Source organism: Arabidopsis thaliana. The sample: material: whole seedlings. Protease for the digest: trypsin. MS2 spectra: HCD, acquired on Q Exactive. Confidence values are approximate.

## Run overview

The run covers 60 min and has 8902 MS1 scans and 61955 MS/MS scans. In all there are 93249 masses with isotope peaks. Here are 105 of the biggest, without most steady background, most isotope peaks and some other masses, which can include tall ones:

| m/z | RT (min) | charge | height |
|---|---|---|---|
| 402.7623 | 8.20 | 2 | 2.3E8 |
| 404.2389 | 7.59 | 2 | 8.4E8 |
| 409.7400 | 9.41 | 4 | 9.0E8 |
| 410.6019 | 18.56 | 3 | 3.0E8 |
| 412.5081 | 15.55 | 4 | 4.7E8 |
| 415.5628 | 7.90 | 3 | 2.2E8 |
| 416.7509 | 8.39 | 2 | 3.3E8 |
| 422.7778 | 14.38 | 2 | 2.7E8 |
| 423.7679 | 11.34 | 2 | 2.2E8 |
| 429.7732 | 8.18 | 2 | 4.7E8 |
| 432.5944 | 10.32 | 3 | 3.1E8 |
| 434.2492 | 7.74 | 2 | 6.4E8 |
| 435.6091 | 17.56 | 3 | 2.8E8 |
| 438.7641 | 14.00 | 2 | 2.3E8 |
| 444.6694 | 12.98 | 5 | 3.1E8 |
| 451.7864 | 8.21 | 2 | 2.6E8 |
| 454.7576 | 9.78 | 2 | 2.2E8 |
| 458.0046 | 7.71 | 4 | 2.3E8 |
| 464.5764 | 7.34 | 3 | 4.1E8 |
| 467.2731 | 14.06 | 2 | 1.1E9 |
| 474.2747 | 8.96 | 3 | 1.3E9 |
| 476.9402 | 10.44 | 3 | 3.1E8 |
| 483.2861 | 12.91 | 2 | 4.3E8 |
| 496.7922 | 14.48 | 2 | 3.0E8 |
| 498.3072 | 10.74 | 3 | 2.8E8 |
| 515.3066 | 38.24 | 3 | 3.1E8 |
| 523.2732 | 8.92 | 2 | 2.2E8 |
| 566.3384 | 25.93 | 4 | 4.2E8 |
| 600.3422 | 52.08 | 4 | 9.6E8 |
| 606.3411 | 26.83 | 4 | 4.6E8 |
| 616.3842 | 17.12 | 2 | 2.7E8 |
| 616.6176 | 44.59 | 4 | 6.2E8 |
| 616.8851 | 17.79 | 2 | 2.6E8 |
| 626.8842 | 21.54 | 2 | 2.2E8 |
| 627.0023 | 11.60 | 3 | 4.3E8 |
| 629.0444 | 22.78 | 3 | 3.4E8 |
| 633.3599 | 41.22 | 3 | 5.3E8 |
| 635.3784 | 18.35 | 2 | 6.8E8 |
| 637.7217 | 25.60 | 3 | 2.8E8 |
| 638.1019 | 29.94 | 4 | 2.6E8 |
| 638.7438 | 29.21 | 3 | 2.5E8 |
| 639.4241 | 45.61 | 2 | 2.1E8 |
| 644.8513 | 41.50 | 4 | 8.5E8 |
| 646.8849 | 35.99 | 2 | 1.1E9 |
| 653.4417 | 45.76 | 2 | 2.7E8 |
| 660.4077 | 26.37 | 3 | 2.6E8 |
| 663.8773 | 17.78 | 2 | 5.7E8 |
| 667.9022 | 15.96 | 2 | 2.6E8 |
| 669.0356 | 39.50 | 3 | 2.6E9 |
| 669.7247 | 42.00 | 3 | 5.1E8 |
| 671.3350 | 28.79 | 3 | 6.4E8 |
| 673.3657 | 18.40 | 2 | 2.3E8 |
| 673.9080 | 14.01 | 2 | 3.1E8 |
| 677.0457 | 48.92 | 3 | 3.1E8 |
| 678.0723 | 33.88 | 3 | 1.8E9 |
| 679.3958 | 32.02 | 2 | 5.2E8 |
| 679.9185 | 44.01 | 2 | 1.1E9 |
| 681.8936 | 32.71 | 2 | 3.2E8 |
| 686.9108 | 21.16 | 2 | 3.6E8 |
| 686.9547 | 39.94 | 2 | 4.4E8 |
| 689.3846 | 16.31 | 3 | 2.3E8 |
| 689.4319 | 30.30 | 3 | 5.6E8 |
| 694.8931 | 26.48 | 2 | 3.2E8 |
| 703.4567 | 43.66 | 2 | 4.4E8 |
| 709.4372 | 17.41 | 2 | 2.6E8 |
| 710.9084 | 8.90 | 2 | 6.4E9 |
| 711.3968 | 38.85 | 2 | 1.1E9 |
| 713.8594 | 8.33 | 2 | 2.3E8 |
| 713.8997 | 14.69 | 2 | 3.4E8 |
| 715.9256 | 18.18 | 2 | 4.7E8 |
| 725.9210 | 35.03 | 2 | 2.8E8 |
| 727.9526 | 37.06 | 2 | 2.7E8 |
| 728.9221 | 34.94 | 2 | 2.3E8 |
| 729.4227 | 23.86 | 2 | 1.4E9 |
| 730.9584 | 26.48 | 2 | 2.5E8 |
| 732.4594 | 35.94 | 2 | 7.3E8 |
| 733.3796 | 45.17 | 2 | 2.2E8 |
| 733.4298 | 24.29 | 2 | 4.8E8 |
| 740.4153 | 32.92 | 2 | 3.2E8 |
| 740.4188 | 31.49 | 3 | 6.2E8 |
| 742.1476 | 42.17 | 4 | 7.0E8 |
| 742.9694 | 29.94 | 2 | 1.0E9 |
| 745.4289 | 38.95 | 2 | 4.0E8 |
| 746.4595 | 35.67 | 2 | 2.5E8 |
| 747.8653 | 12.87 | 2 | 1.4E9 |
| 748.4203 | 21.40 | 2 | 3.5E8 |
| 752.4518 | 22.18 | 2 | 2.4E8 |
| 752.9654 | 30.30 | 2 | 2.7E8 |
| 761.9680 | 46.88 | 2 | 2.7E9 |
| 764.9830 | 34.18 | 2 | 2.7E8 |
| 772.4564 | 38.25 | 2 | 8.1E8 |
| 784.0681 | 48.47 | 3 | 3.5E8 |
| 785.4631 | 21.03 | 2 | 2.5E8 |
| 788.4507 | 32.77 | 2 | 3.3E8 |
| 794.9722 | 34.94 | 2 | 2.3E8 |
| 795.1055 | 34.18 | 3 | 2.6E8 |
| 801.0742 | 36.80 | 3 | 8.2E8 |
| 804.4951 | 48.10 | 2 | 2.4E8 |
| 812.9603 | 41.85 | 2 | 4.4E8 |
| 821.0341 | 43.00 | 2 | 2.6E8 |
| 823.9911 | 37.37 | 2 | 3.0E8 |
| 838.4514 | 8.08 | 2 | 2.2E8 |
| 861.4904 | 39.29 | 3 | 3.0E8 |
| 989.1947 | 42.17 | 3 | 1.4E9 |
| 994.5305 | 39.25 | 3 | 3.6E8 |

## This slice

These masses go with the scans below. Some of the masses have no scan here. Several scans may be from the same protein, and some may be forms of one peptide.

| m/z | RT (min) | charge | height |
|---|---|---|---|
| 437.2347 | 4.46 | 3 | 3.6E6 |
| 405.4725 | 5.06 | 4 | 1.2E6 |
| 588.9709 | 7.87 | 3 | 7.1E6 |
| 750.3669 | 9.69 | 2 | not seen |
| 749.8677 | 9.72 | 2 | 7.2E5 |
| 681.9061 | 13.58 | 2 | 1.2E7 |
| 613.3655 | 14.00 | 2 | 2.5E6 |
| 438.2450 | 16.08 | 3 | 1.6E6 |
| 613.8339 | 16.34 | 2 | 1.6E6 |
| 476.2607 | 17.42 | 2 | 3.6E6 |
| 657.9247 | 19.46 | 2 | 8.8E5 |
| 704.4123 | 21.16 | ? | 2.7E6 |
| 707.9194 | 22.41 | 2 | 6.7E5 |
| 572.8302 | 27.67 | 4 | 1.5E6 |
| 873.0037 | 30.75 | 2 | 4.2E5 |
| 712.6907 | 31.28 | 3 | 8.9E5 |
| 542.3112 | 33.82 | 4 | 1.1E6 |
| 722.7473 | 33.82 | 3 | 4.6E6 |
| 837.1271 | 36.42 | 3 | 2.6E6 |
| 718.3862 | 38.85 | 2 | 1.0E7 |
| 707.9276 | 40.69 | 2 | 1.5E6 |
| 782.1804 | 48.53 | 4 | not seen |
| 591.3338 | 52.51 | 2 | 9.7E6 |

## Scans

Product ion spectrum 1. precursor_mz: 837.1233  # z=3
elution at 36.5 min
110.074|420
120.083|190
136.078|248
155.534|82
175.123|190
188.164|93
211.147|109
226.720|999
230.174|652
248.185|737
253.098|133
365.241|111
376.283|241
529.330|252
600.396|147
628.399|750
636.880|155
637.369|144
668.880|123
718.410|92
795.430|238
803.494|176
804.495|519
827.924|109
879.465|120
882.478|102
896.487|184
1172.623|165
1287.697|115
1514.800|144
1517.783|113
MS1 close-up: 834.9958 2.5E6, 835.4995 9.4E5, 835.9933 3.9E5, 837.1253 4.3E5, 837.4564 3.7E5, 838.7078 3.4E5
Fragment assignments: none
Possible identities: no peptide assigned

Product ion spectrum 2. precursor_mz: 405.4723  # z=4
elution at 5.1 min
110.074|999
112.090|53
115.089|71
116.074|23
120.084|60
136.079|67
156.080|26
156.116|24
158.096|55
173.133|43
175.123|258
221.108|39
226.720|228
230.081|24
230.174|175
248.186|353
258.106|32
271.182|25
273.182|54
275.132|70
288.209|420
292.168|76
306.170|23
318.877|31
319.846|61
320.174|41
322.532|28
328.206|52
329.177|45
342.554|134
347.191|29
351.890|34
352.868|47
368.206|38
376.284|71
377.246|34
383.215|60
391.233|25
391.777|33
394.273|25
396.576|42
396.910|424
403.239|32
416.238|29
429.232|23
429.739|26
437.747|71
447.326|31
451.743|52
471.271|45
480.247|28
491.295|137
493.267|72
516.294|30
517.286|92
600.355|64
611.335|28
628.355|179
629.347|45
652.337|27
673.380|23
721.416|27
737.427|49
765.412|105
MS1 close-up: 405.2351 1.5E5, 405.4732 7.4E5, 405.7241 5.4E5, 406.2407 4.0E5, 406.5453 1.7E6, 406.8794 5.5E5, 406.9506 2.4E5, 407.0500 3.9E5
Fragment assignments: 175.123 is y1 +R, 288.209 is y2 +I, 403.239 is y3 +D, 517.286 is y4 +N, 377.246 is b1 +[TMT6plex]-F, 491.295 is b2 +N, 628.355 is b3 +H, 765.412 is b4 +H, 383.215 is b4++, 451.743 is b5++ +H, 368.206 is b7+++ +TV, 158.096 is y1-NH3, 271.182 is y2-NH3, 611.335 is b3-NH3, 306.170 is b3-NH3++, 493.267 is b6-H2O++, 600.355 is a3, 737.427 is a4, 230.081 is internal ND, 275.132 is internal HH, 110.074 is immonium H, 112.090 is immonium R-NH3, 120.084 is immonium F, 230.174 is whole tag
Possible identities: {"[TMT6plex]-FNHHHTVNDIR": 0.99}

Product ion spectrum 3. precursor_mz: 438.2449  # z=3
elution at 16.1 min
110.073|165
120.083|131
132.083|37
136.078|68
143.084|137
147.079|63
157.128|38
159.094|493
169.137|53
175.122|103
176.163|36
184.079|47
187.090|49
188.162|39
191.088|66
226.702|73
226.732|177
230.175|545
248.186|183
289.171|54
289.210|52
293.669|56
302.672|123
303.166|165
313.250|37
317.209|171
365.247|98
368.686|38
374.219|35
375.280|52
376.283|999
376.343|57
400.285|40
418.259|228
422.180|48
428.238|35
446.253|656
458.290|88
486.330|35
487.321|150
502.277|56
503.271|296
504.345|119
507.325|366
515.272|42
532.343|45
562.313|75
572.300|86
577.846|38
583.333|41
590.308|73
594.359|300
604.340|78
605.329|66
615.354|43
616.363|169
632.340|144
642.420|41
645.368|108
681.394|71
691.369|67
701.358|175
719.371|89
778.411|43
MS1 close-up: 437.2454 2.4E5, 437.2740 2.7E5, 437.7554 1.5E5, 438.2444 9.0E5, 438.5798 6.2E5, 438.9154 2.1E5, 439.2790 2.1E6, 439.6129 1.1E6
Fragment assignments: 376.283 is y1 +K[TMT6plex], 507.325 is y2 +M, 594.359 is y3 +S, 681.394 is y4 +S, 317.209 is b1 +[TMT6plex]-S, 446.253 is b2 +E, 632.340 is b3 +W, 719.371 is b4 +S, 289.171 is y3-NH3++, 428.238 is b2-H2O, 701.358 is b4-H2O, 289.210 is a1, 418.259 is a2, 604.340 is a3, 691.369 is a4, 159.094 is immonium W, 230.175 is whole tag
Possible identities: {"[TMT6plex]-SEWSSMK[TMT6plex]": 0.99}

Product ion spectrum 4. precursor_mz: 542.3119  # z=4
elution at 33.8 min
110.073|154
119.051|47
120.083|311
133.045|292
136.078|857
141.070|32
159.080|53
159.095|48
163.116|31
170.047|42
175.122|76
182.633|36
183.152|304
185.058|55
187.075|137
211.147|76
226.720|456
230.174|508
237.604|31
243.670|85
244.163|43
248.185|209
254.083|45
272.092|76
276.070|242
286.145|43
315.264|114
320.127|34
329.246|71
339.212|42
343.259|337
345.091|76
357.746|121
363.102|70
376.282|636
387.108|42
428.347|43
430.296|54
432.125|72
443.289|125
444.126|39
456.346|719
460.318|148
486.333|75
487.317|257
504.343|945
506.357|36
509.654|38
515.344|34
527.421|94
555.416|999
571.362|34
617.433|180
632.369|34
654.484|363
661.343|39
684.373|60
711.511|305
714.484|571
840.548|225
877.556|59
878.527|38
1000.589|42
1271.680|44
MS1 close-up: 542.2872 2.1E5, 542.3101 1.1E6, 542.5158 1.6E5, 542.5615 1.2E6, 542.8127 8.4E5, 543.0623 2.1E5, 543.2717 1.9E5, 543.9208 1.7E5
Fragment assignments: 376.282 is y1 +K[TMT6plex], 504.343 is y2 +Q, 617.433 is y3 +I, 714.484 is y4 +P, 357.746 is y4++, 877.556 is y5 +Y, 343.259 is b1 +[TMT6plex]-I, 456.346 is b2 +I, 555.416 is b3 +V, 654.484 is b4 +V, 711.511 is b5 +G, 840.548 is b6 +E, 1000.589 is b7 +C[Carbamidomethyl], 486.333 is y2-H2O, 487.317 is y2-NH3, 244.163 is y2-NH3++, 1271.680 is b10-H2O, 315.264 is a1, 428.347 is a2, 527.421 is a3, 159.080 is internal GE-CO, 183.152 is internal PI-CO, 187.075 is internal GE, 211.147 is internal PI, 276.070 is internal C[Carbamidomethyl]D, 286.145 is internal VGE, 339.212 is internal PIQ, 345.091 is internal C[Carbamidomethyl]DS-H2O, 363.102 is internal C[Carbamidomethyl]DS, 133.045 is immonium C(cam), 136.078 is immonium Y, 230.174 is whole tag
Possible identities: {"[TMT6plex]-IIVVGEC[Carbamidomethyl]DSSYPIQK[TMT6plex]": 0.99}

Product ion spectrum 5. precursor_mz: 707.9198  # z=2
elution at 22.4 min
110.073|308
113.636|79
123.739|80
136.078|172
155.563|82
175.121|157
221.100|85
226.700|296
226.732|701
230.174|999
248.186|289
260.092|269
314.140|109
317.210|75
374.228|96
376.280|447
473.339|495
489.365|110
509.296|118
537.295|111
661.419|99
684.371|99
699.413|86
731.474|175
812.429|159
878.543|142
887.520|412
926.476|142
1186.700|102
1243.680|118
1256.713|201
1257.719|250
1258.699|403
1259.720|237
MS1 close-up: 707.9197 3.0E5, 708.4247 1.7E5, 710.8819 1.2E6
Fragment assignments: 376.280 is y1 +K[TMT6plex], 489.365 is y2 +I, 731.474 is y5 +GAN, 878.543 is y6 +F, 317.210 is b1 +[TMT6plex]-S, 374.228 is b2 +G, 537.295 is b3 +Y, 684.371 is b4 +F, 812.429 is b6 +GA, 926.476 is b7 +N, 509.296 is a3, 699.413 is precursor-NH3++, 136.078 is immonium Y, 230.174 is whole tag
Possible identities: {"[TMT6plex]-SGYFGANIK[TMT6plex]": 0.99}

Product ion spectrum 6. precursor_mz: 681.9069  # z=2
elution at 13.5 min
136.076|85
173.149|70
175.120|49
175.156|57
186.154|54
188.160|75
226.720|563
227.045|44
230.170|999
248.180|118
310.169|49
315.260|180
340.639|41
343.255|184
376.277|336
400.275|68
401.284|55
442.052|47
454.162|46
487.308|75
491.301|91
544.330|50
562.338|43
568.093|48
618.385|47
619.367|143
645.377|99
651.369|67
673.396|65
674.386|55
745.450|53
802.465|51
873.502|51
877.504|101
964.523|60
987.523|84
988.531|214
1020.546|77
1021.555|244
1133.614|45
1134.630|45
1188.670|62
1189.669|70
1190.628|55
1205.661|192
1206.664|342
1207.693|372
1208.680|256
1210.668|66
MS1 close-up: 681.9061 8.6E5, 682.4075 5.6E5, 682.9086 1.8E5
Fragment assignments: 376.277 is y1 +K[TMT6plex], 491.301 is y2 +D, 562.338 is y3 +A, 619.367 is y4 +G, 1020.546 is y9, 343.255 is b1 +[TMT6plex]-L, 400.275 is b2 +G, 487.308 is b3 +S, 544.330 is b4 +G, 645.377 is b5 +T, 987.523 is b9, 802.465 is y6-NH3, 315.260 is a1, 673.396 is precursor-NH3++, 230.170 is whole tag
Possible identities: {"[TMT6plex]-LGSGTVGADK[TMT6plex]": 0.99}

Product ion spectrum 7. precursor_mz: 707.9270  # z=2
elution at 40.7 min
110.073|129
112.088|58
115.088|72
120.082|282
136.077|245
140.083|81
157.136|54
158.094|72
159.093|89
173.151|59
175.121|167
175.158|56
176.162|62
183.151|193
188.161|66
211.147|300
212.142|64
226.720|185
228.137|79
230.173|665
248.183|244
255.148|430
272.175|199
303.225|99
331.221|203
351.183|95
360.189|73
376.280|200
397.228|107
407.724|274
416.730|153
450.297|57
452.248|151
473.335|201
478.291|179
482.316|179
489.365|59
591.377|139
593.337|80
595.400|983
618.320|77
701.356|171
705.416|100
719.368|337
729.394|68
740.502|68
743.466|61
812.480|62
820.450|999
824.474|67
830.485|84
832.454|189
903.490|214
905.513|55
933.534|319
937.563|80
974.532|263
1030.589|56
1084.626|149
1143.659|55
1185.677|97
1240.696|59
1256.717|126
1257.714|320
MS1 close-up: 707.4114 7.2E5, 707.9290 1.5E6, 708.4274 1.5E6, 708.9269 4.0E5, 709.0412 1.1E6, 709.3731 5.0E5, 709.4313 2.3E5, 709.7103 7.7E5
Fragment assignments: 175.121 is y1 +R, 272.175 is y2 +P, 482.316 is y4 +PL, 595.400 is y5 +L, 824.474 is y7 +ND, 937.563 is y8 +L, 1084.626 is y9 +F, 331.221 is b1 +[TMT6plex]-T, 478.291 is b2 +F, 591.377 is b3 +L, 705.416 is b4 +N, 820.450 is b5 +D, 933.534 is b6 +L, 1030.589 is b7 +P, 158.094 is y1-NH3, 255.148 is y2-NH3, 303.225 is a1, 450.297 is a2, 183.151 is internal LP-CO, 211.147 is internal LP, 228.137 is internal LN, 112.088 is immonium R-NH3, 120.082 is immonium F, 230.173 is whole tag
Possible identities: {"[TMT6plex]-TFLNDLPLPR": 0.99}

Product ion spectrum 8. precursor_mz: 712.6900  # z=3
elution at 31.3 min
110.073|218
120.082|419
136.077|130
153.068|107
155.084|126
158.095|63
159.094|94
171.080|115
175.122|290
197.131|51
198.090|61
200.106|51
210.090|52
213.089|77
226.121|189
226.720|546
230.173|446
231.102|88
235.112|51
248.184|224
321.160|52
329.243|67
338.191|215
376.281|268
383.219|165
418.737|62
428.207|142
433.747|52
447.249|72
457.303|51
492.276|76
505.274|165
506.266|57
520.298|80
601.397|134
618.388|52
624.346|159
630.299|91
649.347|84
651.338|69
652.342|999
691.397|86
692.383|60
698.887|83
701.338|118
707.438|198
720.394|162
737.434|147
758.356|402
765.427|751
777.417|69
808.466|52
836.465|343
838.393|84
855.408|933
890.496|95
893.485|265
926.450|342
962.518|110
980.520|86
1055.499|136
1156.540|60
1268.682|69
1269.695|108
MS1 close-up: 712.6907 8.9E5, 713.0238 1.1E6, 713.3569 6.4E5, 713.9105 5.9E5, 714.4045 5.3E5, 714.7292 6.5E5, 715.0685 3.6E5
Fragment assignments: 175.122 is y1 +R, 338.191 is y2 +Y, 630.299 is y4 +YE, 701.338 is y5 +A, 758.356 is y6 +G, 855.408 is y7 +P, 428.207 is y7++, 926.450 is y8 +A, 1055.499 is y9 +E, 1156.540 is y10 +T, 505.274 is b3 +[TMT6plex]-MGS, 652.342 is b4 +F, 765.427 is b5 +L, 836.465 is b6 +A, 893.485 is b7 +G, 980.520 is b8 +S, 158.095 is y1-NH3, 321.160 is y2-NH3, 838.393 is y7-NH3, 962.518 is b8-H2O, 624.346 is a4, 737.434 is a5, 808.466 is a6, 155.084 is internal PG, 213.089 is internal TE-H2O, 226.121 is internal APG, 231.102 is internal TE, 235.112 is internal SF, 120.082 is immonium F, 136.077 is immonium Y, 230.173 is whole tag
Possible identities: {"[TMT6plex]-MGSFLAGSTEAPGAYEYR": 0.99}

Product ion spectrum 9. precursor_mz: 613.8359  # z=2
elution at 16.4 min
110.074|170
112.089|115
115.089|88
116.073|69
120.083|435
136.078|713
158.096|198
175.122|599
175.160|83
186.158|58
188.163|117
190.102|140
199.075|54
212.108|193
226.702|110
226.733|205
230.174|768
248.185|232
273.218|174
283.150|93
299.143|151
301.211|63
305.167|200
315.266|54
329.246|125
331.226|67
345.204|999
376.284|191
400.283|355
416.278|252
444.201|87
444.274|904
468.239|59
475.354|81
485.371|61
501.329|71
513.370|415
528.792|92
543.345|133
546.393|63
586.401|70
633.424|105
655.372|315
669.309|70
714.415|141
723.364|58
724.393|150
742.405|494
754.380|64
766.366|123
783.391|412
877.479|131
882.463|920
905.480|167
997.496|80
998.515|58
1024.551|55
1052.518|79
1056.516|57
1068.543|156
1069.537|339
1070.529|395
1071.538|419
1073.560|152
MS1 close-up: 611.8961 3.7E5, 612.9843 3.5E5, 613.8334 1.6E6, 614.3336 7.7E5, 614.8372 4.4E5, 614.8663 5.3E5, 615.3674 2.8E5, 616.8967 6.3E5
Fragment assignments: 175.122 is y1 +R, 783.391 is y6, 882.463 is y7 +V, 345.204 is b1 +[TMT6plex]-D, 444.274 is b2 +V, 655.372 is b4 +PN, 742.405 is b5 +S, 905.480 is b6 +Y, 158.096 is y1-NH3, 305.167 is y2-NH3, 468.239 is y3-NH3, 669.309 is y5-NH3, 766.366 is y6-NH3, 724.393 is b5-H2O, 416.278 is a2, 714.415 is a5, 877.479 is a6, 212.108 is internal PN, 299.143 is internal PNS, 112.089 is immonium R-NH3, 120.083 is immonium F, 136.078 is immonium Y, 230.174 is whole tag
Possible identities: {"[TMT6plex]-DVPNSYFR": 0.95}

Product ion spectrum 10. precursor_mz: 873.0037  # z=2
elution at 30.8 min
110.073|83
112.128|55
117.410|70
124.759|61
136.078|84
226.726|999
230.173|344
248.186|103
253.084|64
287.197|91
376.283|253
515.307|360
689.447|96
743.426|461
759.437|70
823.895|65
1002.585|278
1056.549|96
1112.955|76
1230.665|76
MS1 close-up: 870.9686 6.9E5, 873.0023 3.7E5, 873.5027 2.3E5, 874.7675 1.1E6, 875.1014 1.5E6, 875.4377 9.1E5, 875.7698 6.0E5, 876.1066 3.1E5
Fragment assignments: 376.283 is y1 +K[TMT6plex], 689.447 is y4 +EAL, 1002.585 is y7 +PTD, 1230.665 is y9 +ID, 287.197 is b1 +[TMT6plex]-G, 515.307 is b3 +LD, 743.426 is b5 +ID, 1056.549 is b8 +PTD, 230.173 is whole tag
Possible identities: {"[TMT6plex]-GLDIDPTDEALK[TMT6plex]": 0.90}

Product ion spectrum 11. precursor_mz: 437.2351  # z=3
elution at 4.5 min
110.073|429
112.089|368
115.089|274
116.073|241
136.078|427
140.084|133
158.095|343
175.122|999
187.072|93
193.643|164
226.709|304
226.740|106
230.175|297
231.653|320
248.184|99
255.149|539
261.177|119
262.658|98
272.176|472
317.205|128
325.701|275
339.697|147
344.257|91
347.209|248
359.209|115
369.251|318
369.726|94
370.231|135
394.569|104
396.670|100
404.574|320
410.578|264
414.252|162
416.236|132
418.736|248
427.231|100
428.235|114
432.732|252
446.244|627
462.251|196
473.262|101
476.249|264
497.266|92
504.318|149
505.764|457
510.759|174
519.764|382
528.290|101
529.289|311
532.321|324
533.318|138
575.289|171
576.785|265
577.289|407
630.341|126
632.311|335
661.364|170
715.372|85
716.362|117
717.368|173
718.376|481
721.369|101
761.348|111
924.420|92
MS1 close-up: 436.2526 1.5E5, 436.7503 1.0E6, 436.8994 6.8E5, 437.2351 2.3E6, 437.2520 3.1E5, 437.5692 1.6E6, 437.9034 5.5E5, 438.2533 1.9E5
Fragment assignments: 175.122 is y1 +R, 272.176 is y2 +P, 359.209 is y3 +S, 446.244 is y4 +S, 575.289 is y5 +E, 632.311 is y6 +G, 761.348 is y7 +E, 924.420 is y8 +Y, 193.643 is b1++ +[TMT6plex]-R, 339.697 is b3++ +YE, 432.732 is b5++ +GE, 476.249 is b6++ +S, 519.764 is b7++ +S, 158.095 is y1-NH3, 255.149 is y2-NH3, 428.235 is y4-H2O, 532.321 is b2-NH3, 661.364 is b3-NH3, 718.376 is b4-NH3, 510.759 is b7-H2O++, 187.072 is internal EG, 112.089 is immonium R-NH3, 136.078 is immonium Y, 230.175 is whole tag, 533.318 is b2-NH3 iso1
Possible identities: {"[TMT6plex]-RYEGESSPR": 0.99}

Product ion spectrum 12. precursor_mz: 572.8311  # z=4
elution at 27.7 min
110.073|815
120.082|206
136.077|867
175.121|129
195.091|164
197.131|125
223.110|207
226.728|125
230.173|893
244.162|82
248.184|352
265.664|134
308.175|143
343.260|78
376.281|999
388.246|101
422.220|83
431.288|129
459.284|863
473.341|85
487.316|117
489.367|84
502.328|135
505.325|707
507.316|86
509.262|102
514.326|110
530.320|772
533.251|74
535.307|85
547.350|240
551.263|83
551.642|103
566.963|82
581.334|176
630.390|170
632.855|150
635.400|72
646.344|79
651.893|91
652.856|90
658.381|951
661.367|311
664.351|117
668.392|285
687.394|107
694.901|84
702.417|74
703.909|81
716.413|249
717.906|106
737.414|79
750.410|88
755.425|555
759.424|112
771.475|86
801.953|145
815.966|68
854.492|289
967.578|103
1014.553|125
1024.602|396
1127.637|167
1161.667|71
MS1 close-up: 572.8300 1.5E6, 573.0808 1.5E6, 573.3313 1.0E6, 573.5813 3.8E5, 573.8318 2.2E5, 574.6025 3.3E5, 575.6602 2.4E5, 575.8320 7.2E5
Fragment assignments: 376.281 is y1 +K[TMT6plex], 505.325 is y2 +E, 668.392 is y3 +Y, 755.425 is y4 +S, 854.492 is y5 +V, 967.578 is y6 +L, 1024.602 is y7 +G, 1161.667 is y8 +H, 581.334 is y8++, 694.901 is y11++ +GGI, 759.424 is y12++ +E, 815.966 is y13++ +I, 388.246 is b2 +[TMT6plex]-TG, 459.284 is b3 +A, 530.320 is b4 +A, 658.381 is b5 +Q, 1014.553 is b9, 1127.637 is b10 +I, 632.855 is b11++ +H, 661.367 is b12++ +G, 717.906 is b13++ +L, 487.316 is y2-H2O, 244.162 is y2-H2O++, 737.414 is y4-H2O, 750.410 is y12-H2O++, 652.856 is b12-NH3++, 801.953 is b15-H2O++, 431.288 is a3, 502.328 is a4, 630.390 is a5, 195.091 is internal HG, 308.175 is internal GIH, 110.073 is immonium H, 136.077 is immonium Y, 230.173 is whole tag
Possible identities: {"[TMT6plex]-TGAAQIEGGIHGLVSYEK[TMT6plex]": 0.99}

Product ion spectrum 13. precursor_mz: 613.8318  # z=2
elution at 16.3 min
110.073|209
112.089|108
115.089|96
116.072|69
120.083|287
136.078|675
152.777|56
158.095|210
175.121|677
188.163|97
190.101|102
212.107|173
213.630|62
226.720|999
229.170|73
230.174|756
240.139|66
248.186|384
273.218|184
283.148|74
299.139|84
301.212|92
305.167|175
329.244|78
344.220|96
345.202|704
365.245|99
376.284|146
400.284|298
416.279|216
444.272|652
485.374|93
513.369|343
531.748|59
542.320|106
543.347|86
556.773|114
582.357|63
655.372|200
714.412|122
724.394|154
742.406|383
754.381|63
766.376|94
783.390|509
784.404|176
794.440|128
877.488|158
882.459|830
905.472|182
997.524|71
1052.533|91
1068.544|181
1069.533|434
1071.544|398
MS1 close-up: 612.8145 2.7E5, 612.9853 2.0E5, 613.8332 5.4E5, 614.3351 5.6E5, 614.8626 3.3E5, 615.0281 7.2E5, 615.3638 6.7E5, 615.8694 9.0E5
The same precursor as scan 9 and at about the same time. Shared peaks include scan 9's b1, b2, b4, b5, b6, y1, y6 and y7.
Fragment assignments: 175.121 is y1 +R, 783.390 is y6, 882.459 is y7 +V, 345.202 is b1 +[TMT6plex]-D, 444.272 is b2 +V, 655.372 is b4 +PN, 742.406 is b5 +S, 905.472 is b6 +Y, 1052.533 is b7 +F, 158.095 is y1-NH3, 305.167 is y2-NH3, 724.394 is b5-H2O, 416.279 is a2, 714.412 is a5, 212.107 is internal PN, 299.139 is internal PNS, 112.089 is immonium R-NH3, 120.083 is immonium F, 136.078 is immonium Y, 230.174 is whole tag, 784.404 is y6 iso1
Possible identities: {"[TMT6plex]-DVPNSYFR": 0.95}

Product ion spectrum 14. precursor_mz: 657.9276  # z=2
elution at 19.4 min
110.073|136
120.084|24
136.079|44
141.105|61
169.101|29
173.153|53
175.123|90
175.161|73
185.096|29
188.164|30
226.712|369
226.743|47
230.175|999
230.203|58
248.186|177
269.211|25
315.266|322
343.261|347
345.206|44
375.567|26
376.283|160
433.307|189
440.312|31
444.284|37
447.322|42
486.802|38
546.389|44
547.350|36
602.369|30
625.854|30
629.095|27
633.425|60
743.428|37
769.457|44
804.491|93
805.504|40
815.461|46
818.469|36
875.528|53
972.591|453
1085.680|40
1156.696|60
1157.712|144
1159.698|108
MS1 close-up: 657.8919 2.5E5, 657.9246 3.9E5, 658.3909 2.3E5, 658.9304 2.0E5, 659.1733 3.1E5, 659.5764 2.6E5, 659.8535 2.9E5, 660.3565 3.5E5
Fragment assignments: 376.283 is y1 +K[TMT6plex], 433.307 is y2 +G, 546.389 is y3 +L, 633.425 is y4 +S, 804.491 is y6 +GN, 875.528 is y7 +A, 972.591 is y8 +P, 486.802 is y8++, 343.261 is b1 +[TMT6plex]-L, 440.312 is b2 +P, 769.457 is b6, 315.266 is a1, 230.175 is whole tag, 805.504 is y6 iso1
Possible identities: {"[TMT6plex]-LPAGNSLGK[TMT6plex]": 0.95}

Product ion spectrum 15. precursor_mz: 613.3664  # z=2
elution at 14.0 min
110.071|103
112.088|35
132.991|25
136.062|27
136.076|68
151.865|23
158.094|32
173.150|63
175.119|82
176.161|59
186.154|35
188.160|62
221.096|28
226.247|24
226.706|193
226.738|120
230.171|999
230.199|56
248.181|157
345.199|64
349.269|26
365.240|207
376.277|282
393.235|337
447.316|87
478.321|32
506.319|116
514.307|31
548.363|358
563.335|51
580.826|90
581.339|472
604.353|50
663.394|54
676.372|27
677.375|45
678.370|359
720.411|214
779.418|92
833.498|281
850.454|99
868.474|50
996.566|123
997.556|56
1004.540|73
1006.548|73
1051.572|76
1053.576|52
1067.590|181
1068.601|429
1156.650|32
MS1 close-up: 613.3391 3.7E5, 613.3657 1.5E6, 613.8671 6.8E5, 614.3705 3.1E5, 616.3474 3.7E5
Fragment assignments: 376.277 is y1 +K[TMT6plex], 447.316 is y2 +A, 548.363 is y3 +T, 663.394 is y4 +D, 720.411 is y5 +G, 833.498 is y6 +L, 393.235 is b1 +[TMT6plex]-Y, 506.319 is b2 +L, 563.335 is b3 +G, 678.370 is b4 +D, 779.418 is b5 +T, 850.454 is b6 +A, 365.240 is a1, 478.321 is a2, 136.076 is immonium Y, 230.171 is whole tag
Possible identities: {"[TMT6plex]-YLGDTAK[TMT6plex]": 0.99}

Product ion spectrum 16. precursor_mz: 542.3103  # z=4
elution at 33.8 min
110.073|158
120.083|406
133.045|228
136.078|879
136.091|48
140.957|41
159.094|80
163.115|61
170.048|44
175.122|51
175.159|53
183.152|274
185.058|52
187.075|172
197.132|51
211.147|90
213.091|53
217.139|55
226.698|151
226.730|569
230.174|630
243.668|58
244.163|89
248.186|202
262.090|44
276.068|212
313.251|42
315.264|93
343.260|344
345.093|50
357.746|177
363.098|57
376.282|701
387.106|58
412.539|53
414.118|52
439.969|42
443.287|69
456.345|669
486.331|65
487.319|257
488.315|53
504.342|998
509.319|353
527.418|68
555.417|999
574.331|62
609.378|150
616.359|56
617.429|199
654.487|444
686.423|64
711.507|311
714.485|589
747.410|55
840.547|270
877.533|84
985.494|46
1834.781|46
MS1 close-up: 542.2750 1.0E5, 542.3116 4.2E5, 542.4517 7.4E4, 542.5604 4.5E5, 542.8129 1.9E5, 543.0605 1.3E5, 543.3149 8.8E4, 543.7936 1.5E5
Same precursor as scan 4 and at about the same time. The peaks in common include that scan's b4, b5, b6, y1, y2, y3, y4 and y4++.
Fragment assignments: 376.282 is y1 +K[TMT6plex], 504.342 is y2 +Q, 617.429 is y3 +I, 714.485 is y4 +P, 357.746 is y4++, 343.260 is b1 +[TMT6plex]-I, 456.345 is b2 +I, 555.417 is b3 +V, 654.487 is b4 +V, 711.507 is b5 +G, 840.547 is b6 +E, 486.331 is y2-H2O, 487.319 is y2-NH3, 244.163 is y2-NH3++, 315.264 is a1, 527.418 is a3, 183.152 is internal PI-CO, 187.075 is internal GE, 211.147 is internal PI, 276.068 is internal C[Carbamidomethyl]D, 345.093 is internal C[Carbamidomethyl]DS-H2O, 363.098 is internal C[Carbamidomethyl]DS, 133.045 is immonium C(cam), 136.078 is immonium Y, 230.174 is whole tag, 488.315 is y2-NH3 iso1
Possible identities: {"[TMT6plex]-IIVVGEC[Carbamidomethyl]DSSYPIQK[TMT6plex]": 0.99}

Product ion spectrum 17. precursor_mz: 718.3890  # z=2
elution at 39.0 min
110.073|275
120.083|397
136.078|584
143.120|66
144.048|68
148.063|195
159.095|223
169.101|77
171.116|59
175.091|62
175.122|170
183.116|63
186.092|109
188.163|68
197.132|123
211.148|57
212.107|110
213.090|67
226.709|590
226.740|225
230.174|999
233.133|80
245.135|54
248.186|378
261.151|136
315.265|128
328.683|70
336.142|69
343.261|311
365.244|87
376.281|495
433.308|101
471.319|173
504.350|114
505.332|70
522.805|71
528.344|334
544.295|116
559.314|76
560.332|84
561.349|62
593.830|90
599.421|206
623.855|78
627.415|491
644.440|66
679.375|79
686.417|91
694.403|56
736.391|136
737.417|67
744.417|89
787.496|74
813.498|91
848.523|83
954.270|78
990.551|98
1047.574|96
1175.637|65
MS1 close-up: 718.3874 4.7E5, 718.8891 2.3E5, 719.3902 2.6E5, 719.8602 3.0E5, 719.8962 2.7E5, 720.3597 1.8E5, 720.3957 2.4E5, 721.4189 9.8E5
Fragment assignments: none
Possible identities: no confident match

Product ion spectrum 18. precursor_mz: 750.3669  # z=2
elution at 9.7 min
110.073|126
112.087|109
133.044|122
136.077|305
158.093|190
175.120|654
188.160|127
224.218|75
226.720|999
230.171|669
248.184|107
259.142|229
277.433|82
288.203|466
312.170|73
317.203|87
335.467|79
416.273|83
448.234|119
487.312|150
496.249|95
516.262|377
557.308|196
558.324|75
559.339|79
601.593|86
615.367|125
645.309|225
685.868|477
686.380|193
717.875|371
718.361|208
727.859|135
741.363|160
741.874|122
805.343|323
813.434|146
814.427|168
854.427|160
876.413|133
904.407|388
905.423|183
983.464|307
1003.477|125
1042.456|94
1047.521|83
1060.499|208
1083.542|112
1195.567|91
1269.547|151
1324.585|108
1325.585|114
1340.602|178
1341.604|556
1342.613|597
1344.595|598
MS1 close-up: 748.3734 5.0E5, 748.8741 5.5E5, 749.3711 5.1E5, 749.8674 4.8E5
Fragment assignments: 175.120 is y1 +R, 496.249 is y4 +GYT, 854.427 is y7 +C[Carbamidomethyl]VV, 983.464 is y8 +E, 516.262 is b3 +[TMT6plex]-GND, 645.309 is b4 +E, 805.343 is b5 +C[Carbamidomethyl], 904.407 is b6 +V, 1003.477 is b7 +V, 1060.499 is b8 +G, 158.093 is y1-NH3, 259.142 is y2-NH3, 876.413 is a6, 741.363 is precursor-NH3++, 112.087 is immonium R-NH3, 133.044 is immonium C(cam), 136.077 is immonium Y, 230.171 is whole tag, 741.874 is precursor-NH3++ iso1, 905.423 is b6 iso1
Possible identities: {"[TMT6plex]-GNDEC[Carbamidomethyl]VVGYTR via the M+1 peak": 0.90}

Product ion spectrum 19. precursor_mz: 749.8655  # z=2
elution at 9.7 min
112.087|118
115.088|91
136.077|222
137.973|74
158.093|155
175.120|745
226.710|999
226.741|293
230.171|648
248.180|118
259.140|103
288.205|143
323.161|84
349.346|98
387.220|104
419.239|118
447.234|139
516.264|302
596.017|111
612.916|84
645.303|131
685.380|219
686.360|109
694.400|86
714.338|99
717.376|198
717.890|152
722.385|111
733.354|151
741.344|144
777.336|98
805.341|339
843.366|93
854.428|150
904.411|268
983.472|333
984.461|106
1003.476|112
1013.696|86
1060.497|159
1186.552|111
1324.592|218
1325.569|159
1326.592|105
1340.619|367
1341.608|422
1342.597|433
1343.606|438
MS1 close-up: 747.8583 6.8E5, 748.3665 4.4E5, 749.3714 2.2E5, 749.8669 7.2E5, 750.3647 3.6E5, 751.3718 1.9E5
Fragment assignments: 175.120 is y1 +R, 694.400 is y6, 854.428 is y7 +C[Carbamidomethyl], 983.472 is y8 +E, 516.264 is b3 +[TMT6plex]-GND, 645.303 is b4 +E, 805.341 is b5 +C[Carbamidomethyl], 904.411 is b6 +V, 1003.476 is b7 +V, 1060.497 is b8 +G, 1324.592 is b10 +YT, 158.093 is y1-NH3, 259.140 is y2-NH3, 777.336 is a5, 741.344 is precursor-NH3++, 112.087 is immonium R-NH3, 136.077 is immonium Y, 230.171 is whole tag, 984.461 is y8 iso1
Possible identities: {"[TMT6plex]-GNDEC[Carbamidomethyl]VVGYTR": 0.99}

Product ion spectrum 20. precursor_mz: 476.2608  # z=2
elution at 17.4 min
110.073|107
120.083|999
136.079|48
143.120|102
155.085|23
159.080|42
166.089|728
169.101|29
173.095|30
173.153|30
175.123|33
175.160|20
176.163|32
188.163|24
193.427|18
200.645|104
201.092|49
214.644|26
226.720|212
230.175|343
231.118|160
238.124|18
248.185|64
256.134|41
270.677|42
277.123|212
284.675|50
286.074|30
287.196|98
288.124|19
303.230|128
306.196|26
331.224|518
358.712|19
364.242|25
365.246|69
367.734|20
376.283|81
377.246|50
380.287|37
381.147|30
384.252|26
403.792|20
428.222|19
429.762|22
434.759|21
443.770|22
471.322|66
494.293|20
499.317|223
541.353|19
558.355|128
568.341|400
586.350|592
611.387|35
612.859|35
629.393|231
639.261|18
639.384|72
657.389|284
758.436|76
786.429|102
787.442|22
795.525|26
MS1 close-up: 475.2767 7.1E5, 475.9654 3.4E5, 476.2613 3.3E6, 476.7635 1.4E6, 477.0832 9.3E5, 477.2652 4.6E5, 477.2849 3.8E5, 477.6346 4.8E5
Fragment assignments: 166.089 is y1 +F, 331.224 is b1 +[TMT6plex]-T, 499.317 is b3 +PA, 586.350 is b4 +S, 657.389 is b5 +A, 786.429 is b6 +E, 277.123 is y2-H2O, 568.341 is b4-H2O, 639.384 is b5-H2O, 303.230 is a1, 471.322 is a3, 558.355 is a4, 629.393 is a5, 758.436 is a6, 159.080 is internal AS, 169.101 is internal PA, 173.095 is internal AE-CO, 201.092 is internal AE, 238.124 is internal PAS-H2O, 256.134 is internal PAS, 288.124 is internal SAE, 120.083 is immonium F, 230.175 is whole tag, 787.442 is b6 iso1
Possible identities: {"[TMT6plex]-TPASAEF": 0.85}

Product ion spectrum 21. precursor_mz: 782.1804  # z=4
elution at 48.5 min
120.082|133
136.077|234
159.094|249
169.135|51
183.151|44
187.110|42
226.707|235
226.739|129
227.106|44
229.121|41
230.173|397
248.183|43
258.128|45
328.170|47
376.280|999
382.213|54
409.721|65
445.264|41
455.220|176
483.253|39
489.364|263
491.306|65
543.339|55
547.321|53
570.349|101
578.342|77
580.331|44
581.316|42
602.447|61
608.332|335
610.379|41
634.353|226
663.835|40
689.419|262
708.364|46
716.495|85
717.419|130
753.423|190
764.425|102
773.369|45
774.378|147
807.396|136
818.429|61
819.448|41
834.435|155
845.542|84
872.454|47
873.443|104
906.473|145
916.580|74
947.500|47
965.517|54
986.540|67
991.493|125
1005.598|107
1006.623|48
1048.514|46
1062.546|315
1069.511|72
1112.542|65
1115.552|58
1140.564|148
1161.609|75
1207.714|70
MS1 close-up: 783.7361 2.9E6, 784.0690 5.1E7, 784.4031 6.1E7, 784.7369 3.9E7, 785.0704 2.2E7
Fragment assignments: 376.280 is y1 +K[TMT6plex], 489.364 is y2 +I, 602.447 is y3 +L, 716.495 is y4 +N, 845.542 is y5 +E, 916.580 is y6 +A, 1207.714 is y8 +YQ, 445.264 is b2 +[TMT6plex]-NT, 608.332 is b3 +Y, 834.435 is b5 +PE, 947.500 is b6 +L, 1062.546 is b7 +D, 1161.609 is b8 +V, 580.331 is a3, 328.170 is internal VGGN, 455.220 is internal PELD, 136.077 is immonium Y, 230.173 is whole tag
Possible identities: {"[TMT6plex]-NTYPELDVVGGNVVTMYQAENLIK[TMT6plex]": 0.99}

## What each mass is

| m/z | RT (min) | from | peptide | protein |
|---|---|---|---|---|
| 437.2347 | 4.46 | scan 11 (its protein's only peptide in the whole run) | [TMT6plex]-RYEGESSPR | IPT9 (rests on one peptide) |
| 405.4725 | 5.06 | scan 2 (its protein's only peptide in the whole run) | [TMT6plex]-FNHHHTVNDIR | PUX4 (rests on one peptide) |
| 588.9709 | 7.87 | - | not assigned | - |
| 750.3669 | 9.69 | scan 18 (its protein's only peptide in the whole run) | [TMT6plex]-GNDEC[Carbamidomethyl]VVGYTR via the M+1 peak | Carboxypeptidase (A0A7G2EDI1) (rests on one peptide) |
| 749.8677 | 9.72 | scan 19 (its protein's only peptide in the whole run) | [TMT6plex]-GNDEC[Carbamidomethyl]VVGYTR | Carboxypeptidase (A0A7G2EDI1) (rests on one peptide) |
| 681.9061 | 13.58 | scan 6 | [TMT6plex]-LGSGTVGADK[TMT6plex] | At1g16350 |
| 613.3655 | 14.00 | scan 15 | [TMT6plex]-YLGDTAK[TMT6plex] | At1g16350 |
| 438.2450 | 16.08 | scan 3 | [TMT6plex]-SEWSSMK[TMT6plex] | At1g16350 |
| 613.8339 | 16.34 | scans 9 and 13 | [TMT6plex]-DVPNSYFR | YTH domain-containing family protein (Q9LNG4) |
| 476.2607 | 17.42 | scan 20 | [TMT6plex]-TPASAEF | SYNO |
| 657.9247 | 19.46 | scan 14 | [TMT6plex]-LPAGNSLGK[TMT6plex] | YTH domain-containing family protein (Q9LNG4) |
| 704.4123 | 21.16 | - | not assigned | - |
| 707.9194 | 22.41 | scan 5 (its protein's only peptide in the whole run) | [TMT6plex]-SGYFGANIK[TMT6plex] | XTH32 (rests on one peptide) |
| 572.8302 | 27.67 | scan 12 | [TMT6plex]-TGAAQIEGGIHGLVSYEK[TMT6plex] | At1g16350 |
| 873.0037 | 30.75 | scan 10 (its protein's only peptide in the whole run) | [TMT6plex]-GLDIDPTDEALK[TMT6plex] | Tetratricopeptide repeat (TPR)-like superfamily protein (A0A5S9TZC6) (rests on one peptide) |
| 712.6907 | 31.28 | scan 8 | [TMT6plex]-MGSFLAGSTEAPGAYEYR | At1g16350 |
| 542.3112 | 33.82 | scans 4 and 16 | [TMT6plex]-IIVVGEC[Carbamidomethyl]DSSYPIQK[TMT6plex] | SYNO |
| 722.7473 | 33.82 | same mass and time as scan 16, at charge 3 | [TMT6plex]-IIVVGEC[Carbamidomethyl]DSSYPIQK[TMT6plex] | SYNO |
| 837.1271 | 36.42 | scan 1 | not assigned | - |
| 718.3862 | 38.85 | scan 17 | not assigned | - |
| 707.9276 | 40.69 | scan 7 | [TMT6plex]-TFLNDLPLPR | YTH domain-containing family protein (Q9LNG4) |
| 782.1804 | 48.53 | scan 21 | [TMT6plex]-NTYPELDVVGGNVVTMYQAENLIK[TMT6plex] | At1g16350 |
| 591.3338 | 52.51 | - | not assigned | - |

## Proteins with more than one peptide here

- Scans 3, 6, 8, 12, 15 and 21: 6 peptides of Inosine-5'-monophosphate dehydrogenase 2 (At1g16350, Q9SA34). These scans cover residues 148-154, 223-232, 282-305, 376-393, 418-424 and 482-499 of its 502 residues.
- Scans 4, 16 and 20: 2 peptides of Asparagine--tRNA ligase, chloroplastic/mitochondrial (SYNO, O48593). These scans cover residues 189-203 and 561-567 of its 567 residues.
- Scans 7, 9, 13 and 14: 3 peptides of YTH domain-containing family protein (Q9LNG4). These scans cover residues 168-176, 422-429 and 521-530 of its 664 residues.